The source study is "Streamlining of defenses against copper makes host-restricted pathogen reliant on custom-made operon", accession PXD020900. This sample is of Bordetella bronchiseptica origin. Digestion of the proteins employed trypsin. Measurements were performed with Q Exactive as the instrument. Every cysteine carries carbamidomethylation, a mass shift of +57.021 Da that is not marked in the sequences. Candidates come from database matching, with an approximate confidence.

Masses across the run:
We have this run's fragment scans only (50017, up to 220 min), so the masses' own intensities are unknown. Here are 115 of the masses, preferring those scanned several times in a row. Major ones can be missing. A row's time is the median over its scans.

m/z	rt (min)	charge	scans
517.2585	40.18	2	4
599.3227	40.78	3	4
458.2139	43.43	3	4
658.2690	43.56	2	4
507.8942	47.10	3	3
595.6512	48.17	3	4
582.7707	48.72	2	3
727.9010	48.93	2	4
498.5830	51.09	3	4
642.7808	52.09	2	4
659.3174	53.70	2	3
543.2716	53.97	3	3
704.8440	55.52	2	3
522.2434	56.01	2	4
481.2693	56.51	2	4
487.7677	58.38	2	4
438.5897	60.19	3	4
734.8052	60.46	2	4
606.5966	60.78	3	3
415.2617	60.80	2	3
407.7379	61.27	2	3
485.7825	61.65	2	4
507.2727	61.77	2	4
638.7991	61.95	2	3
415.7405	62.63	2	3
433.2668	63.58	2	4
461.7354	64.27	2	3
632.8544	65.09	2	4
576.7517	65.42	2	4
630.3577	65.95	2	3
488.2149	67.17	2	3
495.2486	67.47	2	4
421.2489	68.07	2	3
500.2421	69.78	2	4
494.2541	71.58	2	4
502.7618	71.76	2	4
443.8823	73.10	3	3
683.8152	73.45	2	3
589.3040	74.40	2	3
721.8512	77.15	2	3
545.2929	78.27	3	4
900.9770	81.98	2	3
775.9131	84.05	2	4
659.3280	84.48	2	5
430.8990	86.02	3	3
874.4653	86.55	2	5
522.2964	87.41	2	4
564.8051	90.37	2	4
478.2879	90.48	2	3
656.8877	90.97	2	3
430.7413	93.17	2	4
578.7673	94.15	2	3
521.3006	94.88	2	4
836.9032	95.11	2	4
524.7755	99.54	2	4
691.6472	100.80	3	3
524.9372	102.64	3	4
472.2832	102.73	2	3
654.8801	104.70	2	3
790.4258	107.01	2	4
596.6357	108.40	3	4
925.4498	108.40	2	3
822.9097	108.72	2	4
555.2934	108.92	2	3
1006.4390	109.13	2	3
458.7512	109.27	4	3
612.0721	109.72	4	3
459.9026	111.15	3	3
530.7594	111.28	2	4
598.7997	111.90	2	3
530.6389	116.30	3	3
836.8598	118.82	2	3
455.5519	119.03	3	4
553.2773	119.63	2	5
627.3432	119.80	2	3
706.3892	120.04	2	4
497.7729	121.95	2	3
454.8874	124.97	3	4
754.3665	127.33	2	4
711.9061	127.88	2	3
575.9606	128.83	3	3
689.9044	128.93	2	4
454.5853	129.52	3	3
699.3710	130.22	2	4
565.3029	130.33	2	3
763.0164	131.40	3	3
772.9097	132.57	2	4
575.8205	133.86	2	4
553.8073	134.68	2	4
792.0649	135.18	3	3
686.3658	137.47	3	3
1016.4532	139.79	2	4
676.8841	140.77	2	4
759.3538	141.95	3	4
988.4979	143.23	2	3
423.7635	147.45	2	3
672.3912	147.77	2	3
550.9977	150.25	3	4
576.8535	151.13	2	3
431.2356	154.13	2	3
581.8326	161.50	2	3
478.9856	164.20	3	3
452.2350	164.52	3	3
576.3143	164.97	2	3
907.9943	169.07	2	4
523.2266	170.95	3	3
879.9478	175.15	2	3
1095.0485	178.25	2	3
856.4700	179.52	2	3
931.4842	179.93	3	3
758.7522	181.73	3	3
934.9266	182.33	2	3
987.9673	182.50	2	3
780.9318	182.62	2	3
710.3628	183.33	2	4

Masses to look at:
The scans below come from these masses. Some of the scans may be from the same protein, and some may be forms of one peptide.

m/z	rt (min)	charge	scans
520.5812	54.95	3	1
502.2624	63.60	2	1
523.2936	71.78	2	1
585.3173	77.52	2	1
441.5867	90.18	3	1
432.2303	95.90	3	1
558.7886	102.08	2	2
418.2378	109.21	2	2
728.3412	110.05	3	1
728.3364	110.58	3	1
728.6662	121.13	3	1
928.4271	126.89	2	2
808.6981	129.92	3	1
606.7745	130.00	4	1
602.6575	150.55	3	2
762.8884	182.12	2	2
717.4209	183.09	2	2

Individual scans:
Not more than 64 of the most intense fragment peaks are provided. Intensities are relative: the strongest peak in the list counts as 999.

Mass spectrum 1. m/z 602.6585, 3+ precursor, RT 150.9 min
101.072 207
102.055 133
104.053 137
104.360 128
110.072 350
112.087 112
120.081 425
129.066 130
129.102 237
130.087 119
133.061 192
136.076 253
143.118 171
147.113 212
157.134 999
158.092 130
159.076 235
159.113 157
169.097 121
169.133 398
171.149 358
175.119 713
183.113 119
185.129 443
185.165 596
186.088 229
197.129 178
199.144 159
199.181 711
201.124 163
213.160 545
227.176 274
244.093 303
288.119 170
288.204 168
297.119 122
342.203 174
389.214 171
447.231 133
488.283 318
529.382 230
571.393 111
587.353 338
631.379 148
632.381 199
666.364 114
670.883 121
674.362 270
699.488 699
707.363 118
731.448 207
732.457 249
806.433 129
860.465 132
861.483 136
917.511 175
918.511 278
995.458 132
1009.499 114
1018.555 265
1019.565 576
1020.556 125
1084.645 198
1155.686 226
Best match: VVWHANVAAGDVVVVDR
Chance of being right: 0.90
Fragment annotation: 175.119 y1, 171.149 a2, 110.072 immonium H, 587.353 y5, 488.283 y4, 389.214 y3, 199.144 b2, 158.092 y1-17, 806.433 b7, 707.363 b6, 112.087 immonium R-17

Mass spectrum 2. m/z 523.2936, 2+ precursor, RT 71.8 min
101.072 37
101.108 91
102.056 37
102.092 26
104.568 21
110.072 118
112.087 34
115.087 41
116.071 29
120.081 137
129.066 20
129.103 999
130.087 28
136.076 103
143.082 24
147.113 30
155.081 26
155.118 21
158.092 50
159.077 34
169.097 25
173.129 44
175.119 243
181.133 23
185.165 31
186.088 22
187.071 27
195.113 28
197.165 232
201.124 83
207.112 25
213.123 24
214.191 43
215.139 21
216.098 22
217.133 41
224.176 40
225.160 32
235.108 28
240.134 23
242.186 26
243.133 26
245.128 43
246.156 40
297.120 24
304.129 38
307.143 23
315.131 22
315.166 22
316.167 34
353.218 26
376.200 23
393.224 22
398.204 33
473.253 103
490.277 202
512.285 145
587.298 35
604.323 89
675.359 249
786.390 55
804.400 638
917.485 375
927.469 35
Best match: KIEANPFAR
Chance of being right: 0.99
Fragment annotation: 804.400 y7, 917.485 y8, 675.359 y6, 175.119 y1, 490.277 y4, 120.081 immonium F, 473.253 y4-17, 101.108 a1, 604.323 y5, 786.390 y7-18, 158.092 y1-17, 214.191 a2, 245.128 int PF, 217.133 int PF-28, 224.176 b2-18, 246.156 y2, 102.056 immonium E, 587.298 y5-17, 112.087 immonium R-17, 316.167 int PFA, 225.160 b2-17, 242.186 b2, 353.218 b3-18, 243.133 int IE, 297.120 int EAN-18, 213.123 b4-17^2, 376.200 y3-17, 315.131 int EAN, 393.224 y3, 186.088 int AN, 215.139 int IE-28

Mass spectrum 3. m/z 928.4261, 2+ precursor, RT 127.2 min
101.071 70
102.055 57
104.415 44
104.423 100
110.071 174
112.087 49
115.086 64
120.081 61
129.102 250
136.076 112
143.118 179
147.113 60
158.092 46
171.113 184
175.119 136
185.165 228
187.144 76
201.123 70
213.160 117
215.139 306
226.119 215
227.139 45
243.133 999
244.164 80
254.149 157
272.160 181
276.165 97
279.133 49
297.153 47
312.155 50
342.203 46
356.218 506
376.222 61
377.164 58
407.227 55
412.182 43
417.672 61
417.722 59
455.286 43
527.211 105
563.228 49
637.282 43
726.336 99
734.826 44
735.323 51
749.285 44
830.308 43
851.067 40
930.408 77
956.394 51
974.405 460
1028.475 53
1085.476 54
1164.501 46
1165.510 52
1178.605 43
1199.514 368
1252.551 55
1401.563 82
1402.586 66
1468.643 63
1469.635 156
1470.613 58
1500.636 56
Best match: LELVSDPQPQADDAKDD
Chance of being right: 0.90
Fragment annotation: 243.133 b2, 356.218 b3, 974.405 y9, 1199.514 y11, 215.139 a2, 185.165 int LV-28, 226.119 int PQ, 213.160 int LV, 527.211 int PQADD, 1401.563 y13, 101.071 immonium Q, 377.164 y3, 102.055 immonium E, 1500.636 y14, 956.394 y9-18, 563.228 y5, 297.153 int PQA, 342.203 int ELV, 749.285 y7, 412.182 int PQAD, 1178.605 b11, 455.286 b4

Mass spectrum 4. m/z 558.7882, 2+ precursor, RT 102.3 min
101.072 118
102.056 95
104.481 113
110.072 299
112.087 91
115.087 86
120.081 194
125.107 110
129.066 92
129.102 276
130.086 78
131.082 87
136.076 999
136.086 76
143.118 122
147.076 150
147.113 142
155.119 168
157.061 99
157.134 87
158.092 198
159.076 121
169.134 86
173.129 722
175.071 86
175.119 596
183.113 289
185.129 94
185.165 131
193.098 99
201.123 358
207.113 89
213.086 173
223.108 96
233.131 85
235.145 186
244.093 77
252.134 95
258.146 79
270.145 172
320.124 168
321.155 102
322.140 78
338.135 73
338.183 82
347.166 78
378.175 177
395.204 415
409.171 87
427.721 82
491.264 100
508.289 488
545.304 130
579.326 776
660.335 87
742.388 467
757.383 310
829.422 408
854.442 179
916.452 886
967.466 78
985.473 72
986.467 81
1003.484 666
Best match: LSSSYALGYR
Chance of being right: 0.99
Fragment annotation: 136.076 immonium Y, 916.452 y8, 579.326 y5, 173.129 a2, 1003.484 y9, 175.119 y1, 508.289 y4, 742.388 y6, 395.204 y3, 829.422 y7, 201.123 b2, 183.113 b2-18, 158.092 y1-17, 378.175 y3-17, 270.145 b3-18, 320.124 int SSY-18, 147.076 int SS-28, 321.155 y2-17, 491.264 y4-17, 157.061 int SS-18, 185.129 int AL, 112.087 immonium R-17, 157.134 int AL-28, 409.171 int SSYA, 175.071 int SS, 338.183 y2, 986.467 y9-17, 322.140 int SYA, 338.135 int SSY, 985.473 y9-18

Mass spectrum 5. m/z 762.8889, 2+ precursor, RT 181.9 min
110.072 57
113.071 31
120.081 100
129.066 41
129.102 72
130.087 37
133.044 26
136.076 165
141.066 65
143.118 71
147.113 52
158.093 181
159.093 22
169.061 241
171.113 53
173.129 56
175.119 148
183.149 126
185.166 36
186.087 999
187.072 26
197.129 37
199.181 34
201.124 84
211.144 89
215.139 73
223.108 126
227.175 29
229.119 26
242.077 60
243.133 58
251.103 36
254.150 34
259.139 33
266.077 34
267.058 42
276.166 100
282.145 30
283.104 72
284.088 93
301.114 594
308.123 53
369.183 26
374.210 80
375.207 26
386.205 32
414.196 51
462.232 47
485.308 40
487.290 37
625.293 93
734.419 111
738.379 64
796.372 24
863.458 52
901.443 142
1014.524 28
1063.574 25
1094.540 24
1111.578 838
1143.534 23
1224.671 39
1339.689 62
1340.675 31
Best match: NADIPIYLYGETR
Chance of being right: 0.99
Fragment annotation: 186.087 b2, 1111.578 y9, 301.114 b3, 169.061 b2-17, 158.093 a2, 136.076 immonium Y, 175.119 y1, 901.443 y7, 183.149 int IP-28, 276.166 y2, 625.293 y5, 284.088 b3-17, 211.144 int IP, 201.124 int DI-28, 374.210 int PIY, 283.104 b3-18, 738.379 y6, 1339.689 y11, 414.196 b4, 462.232 y4, 1224.671 y10, 487.290 int IPIY, 259.139 y2-17, 386.205 a4, 1014.524 y8, 229.119 int DI, 187.072 int AD

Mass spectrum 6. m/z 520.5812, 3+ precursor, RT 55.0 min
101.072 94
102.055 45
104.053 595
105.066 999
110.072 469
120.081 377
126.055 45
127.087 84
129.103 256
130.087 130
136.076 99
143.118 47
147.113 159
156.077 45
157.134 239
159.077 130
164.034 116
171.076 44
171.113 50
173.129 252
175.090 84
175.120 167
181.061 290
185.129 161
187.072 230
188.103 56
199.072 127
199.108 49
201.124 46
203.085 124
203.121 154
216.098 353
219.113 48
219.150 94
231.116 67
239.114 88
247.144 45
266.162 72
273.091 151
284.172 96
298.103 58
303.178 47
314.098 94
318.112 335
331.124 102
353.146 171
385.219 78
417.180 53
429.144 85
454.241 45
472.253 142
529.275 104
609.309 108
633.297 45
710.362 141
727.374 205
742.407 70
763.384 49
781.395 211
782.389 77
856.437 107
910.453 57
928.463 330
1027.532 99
Best match: SQDAMVFATHSTHK
Chance of being right: 0.99
Fragment annotation: 104.053 immonium M, 110.072 immonium H, 120.081 immonium F, 216.098 b2, 318.112 int DAM, 928.463 y8, 129.103 y1-18, 781.395 y7, 147.113 y1, 472.253 y4, 710.362 y6, 130.087 y1-17, 199.072 b2-17, 609.309 y5, 331.124 b3, 1027.532 y9, 284.172 y2, 314.098 b3-17, 101.072 immonium Q, 385.219 y3, 266.162 y2-18, 910.453 y8-18, 188.103 a2, 417.180 int DAMV, 763.384 y7-18, 454.241 y4-18

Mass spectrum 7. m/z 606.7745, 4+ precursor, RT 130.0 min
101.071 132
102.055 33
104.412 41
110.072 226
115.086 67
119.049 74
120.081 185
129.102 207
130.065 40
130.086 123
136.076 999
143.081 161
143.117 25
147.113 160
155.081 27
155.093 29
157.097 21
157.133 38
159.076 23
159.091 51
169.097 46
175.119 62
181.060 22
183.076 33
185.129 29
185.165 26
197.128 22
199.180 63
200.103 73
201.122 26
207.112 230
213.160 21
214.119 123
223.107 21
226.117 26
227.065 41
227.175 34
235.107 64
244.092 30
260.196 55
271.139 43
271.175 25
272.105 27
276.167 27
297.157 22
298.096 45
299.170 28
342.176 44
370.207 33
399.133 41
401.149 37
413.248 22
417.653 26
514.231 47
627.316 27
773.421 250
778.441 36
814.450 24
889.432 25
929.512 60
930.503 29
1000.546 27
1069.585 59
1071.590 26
Best match: YAQDGSYSWHCPGHSGGVAFLK
Chance of being right: 0.60
Fragment annotation: 136.076 immonium Y, 207.112 a2, 110.072 immonium H, 129.102 y1-18, 120.081 immonium F, 147.113 y1, 101.071 immonium Q, 130.086 y1-17, 214.119 int GGV, 200.103 int AQ, 235.107 b2, 1069.585 y11, 260.196 y2, 159.091 immonium W, 298.096 int HC, 778.441 y8, 244.092 int QD, 155.081 int PG, 157.097 int GV

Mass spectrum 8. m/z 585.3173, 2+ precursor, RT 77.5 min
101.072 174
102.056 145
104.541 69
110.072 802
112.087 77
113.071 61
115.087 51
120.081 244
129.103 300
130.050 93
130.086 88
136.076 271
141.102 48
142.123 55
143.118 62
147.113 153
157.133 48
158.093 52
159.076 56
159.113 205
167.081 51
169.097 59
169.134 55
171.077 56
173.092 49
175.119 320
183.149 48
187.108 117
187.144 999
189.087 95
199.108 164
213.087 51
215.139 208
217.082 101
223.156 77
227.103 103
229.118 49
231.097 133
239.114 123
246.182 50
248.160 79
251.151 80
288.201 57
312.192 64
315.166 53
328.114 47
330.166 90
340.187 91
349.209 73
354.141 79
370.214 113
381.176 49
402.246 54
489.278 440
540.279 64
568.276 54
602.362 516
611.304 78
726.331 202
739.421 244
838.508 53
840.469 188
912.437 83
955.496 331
Best match: TLDTHLSNIR
Chance of being right: 0.99
Fragment annotation: 187.144 a2, 110.072 immonium H, 602.362 y5, 489.278 y4, 955.496 y8, 175.119 y1, 739.421 y6, 215.139 b2, 840.469 y7, 239.114 int TH, 370.214 y6^2, 217.082 int DT, 189.087 int DT-28, 330.166 b3, 251.151 int HL, 354.141 int DTH, 112.087 immonium R-17, 223.156 int HL-28, 540.279 a5, 288.201 y2, 568.276 b5, 402.246 y3, 315.166 int LSN, 158.093 y1-17, 229.118 int LD
Likely co-fragmented peptide: EESVDFDTTK (2+, m/z 585.76): 147.113 y1, 248.160 y2, 349.209 y3, 611.304 y5, 726.331 y6, 912.437 y8

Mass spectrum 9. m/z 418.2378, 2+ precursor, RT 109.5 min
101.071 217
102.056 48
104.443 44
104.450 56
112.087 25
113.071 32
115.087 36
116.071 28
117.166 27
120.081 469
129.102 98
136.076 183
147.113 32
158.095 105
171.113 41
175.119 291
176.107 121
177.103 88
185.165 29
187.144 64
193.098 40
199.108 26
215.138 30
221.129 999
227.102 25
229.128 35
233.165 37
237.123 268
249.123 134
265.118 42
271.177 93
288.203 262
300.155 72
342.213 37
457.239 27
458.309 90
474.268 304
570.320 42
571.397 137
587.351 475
Best match: TFIGELR
Chance of being right: 0.99
Fragment annotation: 221.129 a2, 587.351 y5, 120.081 immonium F, 474.268 y4, 175.119 y1, 288.203 y2, 249.123 b2, 158.095 y1-17, 271.177 y2-17, 300.155 int IGE, 102.056 immonium E, 570.320 y5-17, 171.113 int IG, 229.128 y4-17^2, 457.239 y4-17, 112.087 immonium R-17

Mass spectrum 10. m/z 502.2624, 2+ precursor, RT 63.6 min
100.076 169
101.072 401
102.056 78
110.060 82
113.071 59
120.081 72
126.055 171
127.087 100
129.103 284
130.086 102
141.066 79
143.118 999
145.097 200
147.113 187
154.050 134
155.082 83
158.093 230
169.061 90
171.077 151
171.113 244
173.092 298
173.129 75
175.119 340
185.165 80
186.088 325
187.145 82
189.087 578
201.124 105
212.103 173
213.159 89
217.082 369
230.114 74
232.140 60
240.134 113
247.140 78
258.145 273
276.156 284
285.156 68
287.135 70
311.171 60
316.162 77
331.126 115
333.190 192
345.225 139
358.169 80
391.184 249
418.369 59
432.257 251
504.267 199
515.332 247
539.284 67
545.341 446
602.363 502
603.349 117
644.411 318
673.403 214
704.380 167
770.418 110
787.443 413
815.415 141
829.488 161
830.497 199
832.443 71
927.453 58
Best match: SENASGLGIR
Chance of being right: 0.99
Fragment annotation: 189.087 a2, 602.363 y6, 787.443 y8, 217.082 b2, 175.119 y1, 258.145 int SGL, 515.332 y5, 158.093 y1-17, 673.403 y7, 345.225 y3, 331.126 b3, 240.134 int SGL-18, 770.418 y8-17, 102.056 immonium E
Likely co-fragmented peptide: ATGQVLVTGR (2+, m/z 501.29): 173.092 b2, 230.114 b3, 232.140 y2, 333.190 y3, 432.257 y4, 545.341 y5, 644.411 y6, 829.488 y8

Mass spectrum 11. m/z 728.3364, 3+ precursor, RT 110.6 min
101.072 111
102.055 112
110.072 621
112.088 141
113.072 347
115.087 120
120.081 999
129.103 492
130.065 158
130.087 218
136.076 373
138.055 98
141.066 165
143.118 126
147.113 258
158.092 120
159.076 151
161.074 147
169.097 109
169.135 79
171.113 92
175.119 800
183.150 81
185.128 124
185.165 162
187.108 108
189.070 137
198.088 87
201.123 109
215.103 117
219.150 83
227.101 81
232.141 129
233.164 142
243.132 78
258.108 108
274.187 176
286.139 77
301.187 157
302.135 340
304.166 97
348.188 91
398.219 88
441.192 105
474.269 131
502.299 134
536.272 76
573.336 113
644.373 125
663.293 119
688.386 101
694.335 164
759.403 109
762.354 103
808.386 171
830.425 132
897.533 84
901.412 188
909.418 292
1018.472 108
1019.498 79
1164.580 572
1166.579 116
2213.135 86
Best match: IFHADHCFFVTNGTSTSNK
Chance of being right: 0.90
Fragment annotation: 120.081 immonium F, 110.072 immonium H, 129.103 y1-18, 909.418 y9, 147.113 y1, 130.087 y1-17, 808.386 y8, 694.335 y7, 233.164 a2, 441.192 b7^2, 348.188 y3, 398.219 b3, 536.272 y5

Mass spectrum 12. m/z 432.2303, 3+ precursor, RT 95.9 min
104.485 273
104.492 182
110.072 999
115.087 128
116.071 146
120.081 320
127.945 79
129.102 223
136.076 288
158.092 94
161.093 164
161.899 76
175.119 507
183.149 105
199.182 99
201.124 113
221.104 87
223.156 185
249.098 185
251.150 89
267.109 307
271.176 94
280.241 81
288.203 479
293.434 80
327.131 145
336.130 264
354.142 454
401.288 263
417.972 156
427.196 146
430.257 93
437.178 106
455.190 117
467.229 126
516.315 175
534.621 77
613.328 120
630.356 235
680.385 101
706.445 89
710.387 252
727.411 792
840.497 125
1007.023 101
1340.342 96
Best match: TSEHIPNDILR
Chance of being right: 0.99
Fragment annotation: 110.072 immonium H, 727.411 y6, 175.119 y1, 288.203 y2, 354.142 int SEH, 267.109 int EH, 336.130 int SEH-18, 401.288 y3, 710.387 y6-17, 630.356 y5, 249.098 int EH-18, 223.156 int HI-28, 516.315 y4, 161.093 a2, 427.196 a4, 327.131 int PND, 467.229 int SEHI, 840.497 y7, 613.328 y5-17, 455.190 b4, 437.178 b4-18, 158.092 y1-17, 271.176 y2-17, 251.150 int HI

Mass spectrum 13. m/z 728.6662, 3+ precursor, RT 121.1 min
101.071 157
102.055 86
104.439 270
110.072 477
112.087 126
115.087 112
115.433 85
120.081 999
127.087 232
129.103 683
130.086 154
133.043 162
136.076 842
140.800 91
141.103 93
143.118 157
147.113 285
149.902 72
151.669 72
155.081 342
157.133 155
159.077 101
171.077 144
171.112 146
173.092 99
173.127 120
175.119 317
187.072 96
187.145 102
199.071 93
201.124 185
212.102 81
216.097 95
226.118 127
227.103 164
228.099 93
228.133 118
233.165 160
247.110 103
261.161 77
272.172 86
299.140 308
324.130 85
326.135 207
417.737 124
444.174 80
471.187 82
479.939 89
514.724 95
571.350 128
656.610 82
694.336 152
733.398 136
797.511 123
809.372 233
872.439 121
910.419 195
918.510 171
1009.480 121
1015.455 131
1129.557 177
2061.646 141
Compared with scan 11, this peptide measures about 0.99 Da heavier. The peaks in common include scan 11's y1 and y7. Shifted by that mass: that scan's y8 to 809.372, y9 to 910.419.
Best match: IFHADHCFFVTN[Deamidated]GTSTSNK
Chance of being right: 0.90
Fragment annotation: 120.081 immonium F, 129.103 y1-18, 110.072 immonium H, 147.113 y1, 809.372 y8, 910.419 y9, 133.043 immonium C(cam), 233.165 a2, 130.086 y1-17, 694.336 y7, 1009.480 y10, 514.724 b8^2, 324.130 int HAD, 261.161 b2

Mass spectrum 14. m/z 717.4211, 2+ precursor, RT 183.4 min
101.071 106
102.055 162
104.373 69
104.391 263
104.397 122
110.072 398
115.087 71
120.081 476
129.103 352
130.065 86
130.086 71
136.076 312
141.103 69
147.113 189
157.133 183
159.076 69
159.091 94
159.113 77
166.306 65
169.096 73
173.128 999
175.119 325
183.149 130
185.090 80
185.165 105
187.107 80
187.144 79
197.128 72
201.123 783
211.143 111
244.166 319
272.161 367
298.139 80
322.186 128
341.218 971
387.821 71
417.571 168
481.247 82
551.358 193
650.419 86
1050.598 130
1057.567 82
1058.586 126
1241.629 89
Best match: SIALDGQVVPLPPK
Chance of being right: 0.99
Fragment annotation: 173.128 a2, 341.218 y3, 201.123 b2, 272.161 b3, 129.103 y1-18, 244.166 y2, 551.358 y5, 147.113 y1, 183.149 int PL-28, 211.143 int PL, 101.071 immonium Q, 650.419 y6, 197.128 int VP, 130.086 y1-17

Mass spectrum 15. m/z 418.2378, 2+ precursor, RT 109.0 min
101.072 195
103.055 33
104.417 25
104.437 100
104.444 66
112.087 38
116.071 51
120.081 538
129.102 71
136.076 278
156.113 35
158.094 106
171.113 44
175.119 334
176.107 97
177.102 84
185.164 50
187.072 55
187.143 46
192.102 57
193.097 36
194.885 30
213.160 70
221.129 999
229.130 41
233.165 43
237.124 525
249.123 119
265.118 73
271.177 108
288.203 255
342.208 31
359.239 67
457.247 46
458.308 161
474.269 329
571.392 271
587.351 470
The same precursor as scan 9. The peaks in common include scan 9's b2, y1, y2, y4 and y5.
Best match: TFIGELR
Chance of being right: 0.95
Fragment annotation: 221.129 a2, 120.081 immonium F, 587.351 y5, 175.119 y1, 474.269 y4, 288.203 y2, 249.123 b2, 271.177 y2-17, 158.094 y1-17, 187.072 int GE, 171.113 int IG, 112.087 immonium R-17

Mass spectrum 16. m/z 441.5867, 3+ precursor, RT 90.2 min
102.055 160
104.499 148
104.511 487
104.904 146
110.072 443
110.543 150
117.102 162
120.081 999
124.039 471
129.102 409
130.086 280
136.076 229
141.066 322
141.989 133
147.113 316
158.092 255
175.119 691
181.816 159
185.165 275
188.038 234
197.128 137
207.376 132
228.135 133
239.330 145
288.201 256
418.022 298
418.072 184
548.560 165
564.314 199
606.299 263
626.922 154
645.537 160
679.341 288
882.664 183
Best match: unassigned

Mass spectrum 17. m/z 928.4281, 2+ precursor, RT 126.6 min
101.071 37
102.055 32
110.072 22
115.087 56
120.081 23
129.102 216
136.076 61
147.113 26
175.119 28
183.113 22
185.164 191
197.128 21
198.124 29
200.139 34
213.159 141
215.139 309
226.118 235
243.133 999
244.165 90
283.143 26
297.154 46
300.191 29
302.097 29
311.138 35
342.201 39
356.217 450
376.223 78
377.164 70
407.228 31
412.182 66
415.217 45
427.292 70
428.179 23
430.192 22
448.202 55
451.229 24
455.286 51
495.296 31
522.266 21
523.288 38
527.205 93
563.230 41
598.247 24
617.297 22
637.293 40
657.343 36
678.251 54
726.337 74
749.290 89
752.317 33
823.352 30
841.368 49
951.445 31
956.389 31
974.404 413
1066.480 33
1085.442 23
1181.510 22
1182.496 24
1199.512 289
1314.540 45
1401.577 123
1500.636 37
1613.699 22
The same precursor as scan 3. Shared peaks include that scan's b4, y3, y5, y7, y9, y11, y13 and y14.
Best match: LELVSDPQPQADDAKDD
Chance of being right: 0.99
Fragment annotation: 243.133 b2, 356.217 b3, 974.404 y9, 215.139 a2, 1199.512 y11, 226.118 int PQ, 185.164 int LV-28, 213.159 int LV, 1401.577 y13, 527.205 int PQADD, 749.290 y7, 377.164 y3, 427.292 a4, 412.182 int PQAD, 448.202 y4, 678.251 y6, 455.286 b4, 297.154 int PQA, 1314.540 y12, 415.217 int LVSD, 563.230 y5, 637.293 int PQPQAD, 342.201 int ELV, 1500.636 y14, 101.071 immonium Q, 657.343 b6, 200.139 int AK, 102.055 immonium E, 956.389 y9-18, 300.191 int LVS, 302.097 int ADD, 198.124 int PQ-28, 451.229 int PQPQ, 1182.496 y11-17, 598.247 int PQADDA, 428.179 int SDPQ, 1085.442 y10-17, 1181.510 y11-18, 430.192 y4-18, 522.266 int PQPQA

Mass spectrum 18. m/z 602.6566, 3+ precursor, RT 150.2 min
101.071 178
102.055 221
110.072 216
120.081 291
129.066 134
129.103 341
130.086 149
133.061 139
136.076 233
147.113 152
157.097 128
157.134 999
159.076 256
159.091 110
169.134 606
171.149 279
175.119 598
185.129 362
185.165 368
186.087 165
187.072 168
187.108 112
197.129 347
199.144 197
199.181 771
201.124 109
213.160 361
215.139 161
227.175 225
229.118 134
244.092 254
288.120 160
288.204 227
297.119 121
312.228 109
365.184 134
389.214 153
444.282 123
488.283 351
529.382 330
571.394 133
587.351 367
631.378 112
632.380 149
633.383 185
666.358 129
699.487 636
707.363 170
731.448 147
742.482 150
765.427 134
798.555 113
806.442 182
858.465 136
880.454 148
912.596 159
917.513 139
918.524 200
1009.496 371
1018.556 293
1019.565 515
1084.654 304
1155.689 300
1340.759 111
Same precursor as scan 1. The peaks in common include scan 1's b2, b6, y1, y3, y4 and y5.
Best match: VVWHANVAAGDVVVVDR
Chance of being right: 0.90
Fragment annotation: 175.119 y1, 587.351 y5, 488.283 y4, 171.149 a2, 110.072 immonium H, 199.144 b2, 707.363 b6, 389.214 y3, 858.465 y8, 159.091 immonium W

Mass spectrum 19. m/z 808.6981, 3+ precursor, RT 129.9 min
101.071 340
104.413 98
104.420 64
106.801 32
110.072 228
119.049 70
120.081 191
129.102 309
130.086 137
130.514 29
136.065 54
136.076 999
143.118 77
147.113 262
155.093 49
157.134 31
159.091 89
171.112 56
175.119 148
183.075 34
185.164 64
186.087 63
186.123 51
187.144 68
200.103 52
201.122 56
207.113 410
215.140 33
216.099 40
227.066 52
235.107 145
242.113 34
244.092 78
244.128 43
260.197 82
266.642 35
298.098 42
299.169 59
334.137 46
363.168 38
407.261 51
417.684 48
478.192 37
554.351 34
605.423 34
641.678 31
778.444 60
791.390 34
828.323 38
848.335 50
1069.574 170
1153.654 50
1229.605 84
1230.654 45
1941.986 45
Best match: YAQDGSYSWHCPGHSGGVAFLK
Chance of being right: 0.90
Fragment annotation: 136.076 immonium Y, 207.113 a2, 101.071 immonium Q, 129.102 y1-18, 147.113 y1, 110.072 immonium H, 120.081 immonium F, 1069.574 y11, 235.107 b2, 130.086 y1-17, 159.091 immonium W, 1229.605 y12, 260.197 y2, 244.092 int QD, 143.118 int VA-28, 778.444 y8, 171.112 int VA, 200.103 int AQ, 407.261 y3, 298.098 int HC, 216.099 int QD-28, 363.168 b3, 478.192 b4

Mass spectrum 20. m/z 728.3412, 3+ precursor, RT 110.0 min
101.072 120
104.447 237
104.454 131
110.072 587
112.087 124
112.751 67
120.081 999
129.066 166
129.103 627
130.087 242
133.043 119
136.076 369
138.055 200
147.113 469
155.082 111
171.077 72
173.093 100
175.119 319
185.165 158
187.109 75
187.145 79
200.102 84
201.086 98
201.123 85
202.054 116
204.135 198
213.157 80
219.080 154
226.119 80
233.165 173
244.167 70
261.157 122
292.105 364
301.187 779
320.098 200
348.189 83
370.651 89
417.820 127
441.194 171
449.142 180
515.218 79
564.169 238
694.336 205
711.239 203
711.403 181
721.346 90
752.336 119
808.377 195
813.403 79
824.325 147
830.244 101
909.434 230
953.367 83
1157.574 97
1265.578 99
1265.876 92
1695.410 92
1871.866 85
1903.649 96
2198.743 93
Same precursor as scan 11. Recurring here: that scan's b7^2, y1, y3, y7, y8 and y9.
Best match: IFHADHCFFVTNGTSTSNK
Chance of being right: 0.90
Fragment annotation: 120.081 immonium F, 129.103 y1-18, 110.072 immonium H, 147.113 y1, 130.087 y1-17, 909.434 y9, 694.336 y7, 808.377 y8, 233.165 a2, 441.194 b7^2, 261.157 b2, 133.043 immonium C(cam), 721.346 b6, 348.189 y3

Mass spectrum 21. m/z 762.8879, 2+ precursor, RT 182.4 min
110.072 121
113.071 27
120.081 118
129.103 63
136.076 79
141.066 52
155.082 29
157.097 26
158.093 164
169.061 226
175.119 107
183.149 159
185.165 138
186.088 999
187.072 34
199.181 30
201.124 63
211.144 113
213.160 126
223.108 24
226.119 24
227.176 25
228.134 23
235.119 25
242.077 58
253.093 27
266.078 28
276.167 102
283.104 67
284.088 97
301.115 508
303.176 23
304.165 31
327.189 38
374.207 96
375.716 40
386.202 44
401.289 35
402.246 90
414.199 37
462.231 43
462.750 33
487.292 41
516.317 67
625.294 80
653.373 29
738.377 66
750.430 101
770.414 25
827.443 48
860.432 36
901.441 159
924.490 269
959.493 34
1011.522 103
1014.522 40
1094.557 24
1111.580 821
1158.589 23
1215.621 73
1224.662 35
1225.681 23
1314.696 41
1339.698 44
Same precursor as scan 5. Shared peaks include scan 5's y4, y5, y6, y7, y8, y9, y10 and y11.
Best match: NADIPIYLYGETR
Chance of being right: 0.99
Fragment annotation: 186.088 b2, 1111.580 y9, 301.115 b3, 169.061 b2-17, 158.093 a2, 183.149 int IP-28, 901.441 y7, 211.144 int IP, 175.119 y1, 276.167 y2, 284.088 b3-17, 374.207 int PIY, 625.294 y5, 136.076 immonium Y, 283.104 b3-18, 738.377 y6, 1339.698 y11, 386.202 a4, 462.231 y4, 487.292 int IPIY, 1014.522 y8, 414.199 b4, 1224.662 y10, 187.072 int AD, 1094.557 y9-17

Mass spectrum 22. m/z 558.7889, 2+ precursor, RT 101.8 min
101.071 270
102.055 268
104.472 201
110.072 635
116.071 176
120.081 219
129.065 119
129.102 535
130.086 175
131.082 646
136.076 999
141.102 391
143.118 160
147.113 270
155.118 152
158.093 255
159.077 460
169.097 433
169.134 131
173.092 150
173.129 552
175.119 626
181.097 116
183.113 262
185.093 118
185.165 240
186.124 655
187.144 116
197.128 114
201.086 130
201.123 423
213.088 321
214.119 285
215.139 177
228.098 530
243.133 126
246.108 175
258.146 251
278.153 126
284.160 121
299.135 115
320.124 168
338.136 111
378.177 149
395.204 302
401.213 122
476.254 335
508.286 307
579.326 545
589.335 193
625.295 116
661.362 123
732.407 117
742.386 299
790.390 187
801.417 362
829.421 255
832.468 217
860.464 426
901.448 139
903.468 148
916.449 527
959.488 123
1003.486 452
The same precursor as scan 4. Shared peaks include scan 4's y1, y3, y4, y5, y6, y7, y8 and y9.
Best match: LSSSYALGYR
Chance of being right: 0.99
Fragment annotation: 136.076 immonium Y, 175.119 y1, 173.129 a2, 579.326 y5, 916.449 y8, 1003.486 y9, 201.123 b2, 508.286 y4, 395.204 y3, 742.386 y6, 183.113 b2-18, 158.093 y1-17, 829.421 y7, 320.124 int SSY-18, 378.177 y3-17, 338.136 int SSY
Likely co-fragmented peptide: SASAPDLPTMK (2+, m/z 559.28): 147.113 y1, 159.077 b2, 246.108 b3, 278.153 y2, 476.254 y4, 589.335 y5, 801.417 y7, 959.488 y9

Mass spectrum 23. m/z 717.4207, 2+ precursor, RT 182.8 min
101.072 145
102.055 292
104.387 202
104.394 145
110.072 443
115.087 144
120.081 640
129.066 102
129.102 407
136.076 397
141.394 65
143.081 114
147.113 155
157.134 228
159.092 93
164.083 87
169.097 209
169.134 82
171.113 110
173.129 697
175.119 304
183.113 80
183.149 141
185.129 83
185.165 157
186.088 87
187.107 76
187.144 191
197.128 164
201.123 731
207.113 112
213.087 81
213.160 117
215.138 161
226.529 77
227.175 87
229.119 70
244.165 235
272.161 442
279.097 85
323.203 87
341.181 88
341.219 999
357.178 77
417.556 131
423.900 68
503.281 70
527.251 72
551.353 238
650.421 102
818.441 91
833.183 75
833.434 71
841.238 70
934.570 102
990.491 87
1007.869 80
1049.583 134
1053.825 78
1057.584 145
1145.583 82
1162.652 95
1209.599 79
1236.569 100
Same precursor as scan 14. Recurring here: scan 14's b2, b3, y1, y2, y3, y5 and y6.
Best match: SIALDGQVVPLPPK
Chance of being right: 0.99
Fragment annotation: 341.219 y3, 201.123 b2, 173.129 a2, 272.161 b3, 129.102 y1-18, 551.353 y5, 244.165 y2, 147.113 y1, 101.072 immonium Q, 1049.583 y10, 650.421 y6, 934.570 y9, 183.113 b2-18, 357.178 int ALDG

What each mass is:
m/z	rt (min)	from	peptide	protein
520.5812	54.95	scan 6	SQDAMVFATHSTHK	Orn/Lys/Arg decarboxylase, major domain protein (A0ABR4RLS0)
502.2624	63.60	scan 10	SENASGLGIR	Orn/Lys/Arg decarboxylase, major domain protein (A0ABR4RLS0)
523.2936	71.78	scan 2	KIEANPFAR	Orn/Lys/Arg decarboxylase, major domain protein (A0ABR4RLS0)
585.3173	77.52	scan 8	TLDTHLSNIR	Response regulator receiver domain protein (A0ABR4RFV5)
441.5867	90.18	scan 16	not assigned	-
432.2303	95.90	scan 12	TSEHIPNDILR	Orn/Lys/Arg decarboxylase, major domain protein (A0ABR4RLS0)
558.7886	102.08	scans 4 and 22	LSSSYALGYR	Response regulator receiver domain protein (A0ABR4RFV5)
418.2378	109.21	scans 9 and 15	TFIGELR	Orn/Lys/Arg decarboxylase, major domain protein (A0ABR4RLS0)
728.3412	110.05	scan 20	IFHADHCFFVTNGTSTSNK	Orn/Lys/Arg decarboxylase, major domain protein (A0ABR4RLS0)
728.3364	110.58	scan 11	IFHADHCFFVTNGTSTSNK	Orn/Lys/Arg decarboxylase, major domain protein (A0ABR4RLS0)
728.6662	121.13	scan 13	IFHADHCFFVTN[Deamidated]GTSTSNK	Orn/Lys/Arg decarboxylase, major domain protein (A0ABR4RLS0)
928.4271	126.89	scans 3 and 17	LELVSDPQPQADDAKDD	Response regulator receiver domain protein (A0ABR4RFV5)
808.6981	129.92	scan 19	YAQDGSYSWHCPGHSGGVAFLK	Orn/Lys/Arg decarboxylase, major domain protein (A0ABR4RLS0)
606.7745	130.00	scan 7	YAQDGSYSWHCPGHSGGVAFLK (uncertain)	Orn/Lys/Arg decarboxylase, major domain protein (A0ABR4RLS0), if the peptide is right
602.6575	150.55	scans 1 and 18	VVWHANVAAGDVVVVDR	Orn/Lys/Arg decarboxylase, major domain protein (A0ABR4RLS0)
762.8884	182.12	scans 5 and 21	NADIPIYLYGETR	Orn/Lys/Arg decarboxylase, major domain protein (A0ABR4RLS0)
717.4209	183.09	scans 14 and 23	SIALDGQVVPLPPK	Response regulator receiver domain protein (A0ABR4RFV5)

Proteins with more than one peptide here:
- Scans 1, 2, 5, 6, 9, 10, 11, 12, 13, 15, 18, 19, 20 and 21: 9 peptides of Orn/Lys/Arg decarboxylase, major domain protein (L490_0597, A0ABR4RLS0). These scans cover residues 16-25, 86-92, 95-118, 160-181, 228-263, 309-317 and 384-397 of its 756 residues. Scan 7 may belong here too.
- Scans 3, 4, 8, 14, 17, 22 and 23: 4 peptides of Response regulator receiver domain protein (L490_4871, A0ABR4RFV5). These scans cover residues 147-160, 196-205 and 218-244 of its 244 residues.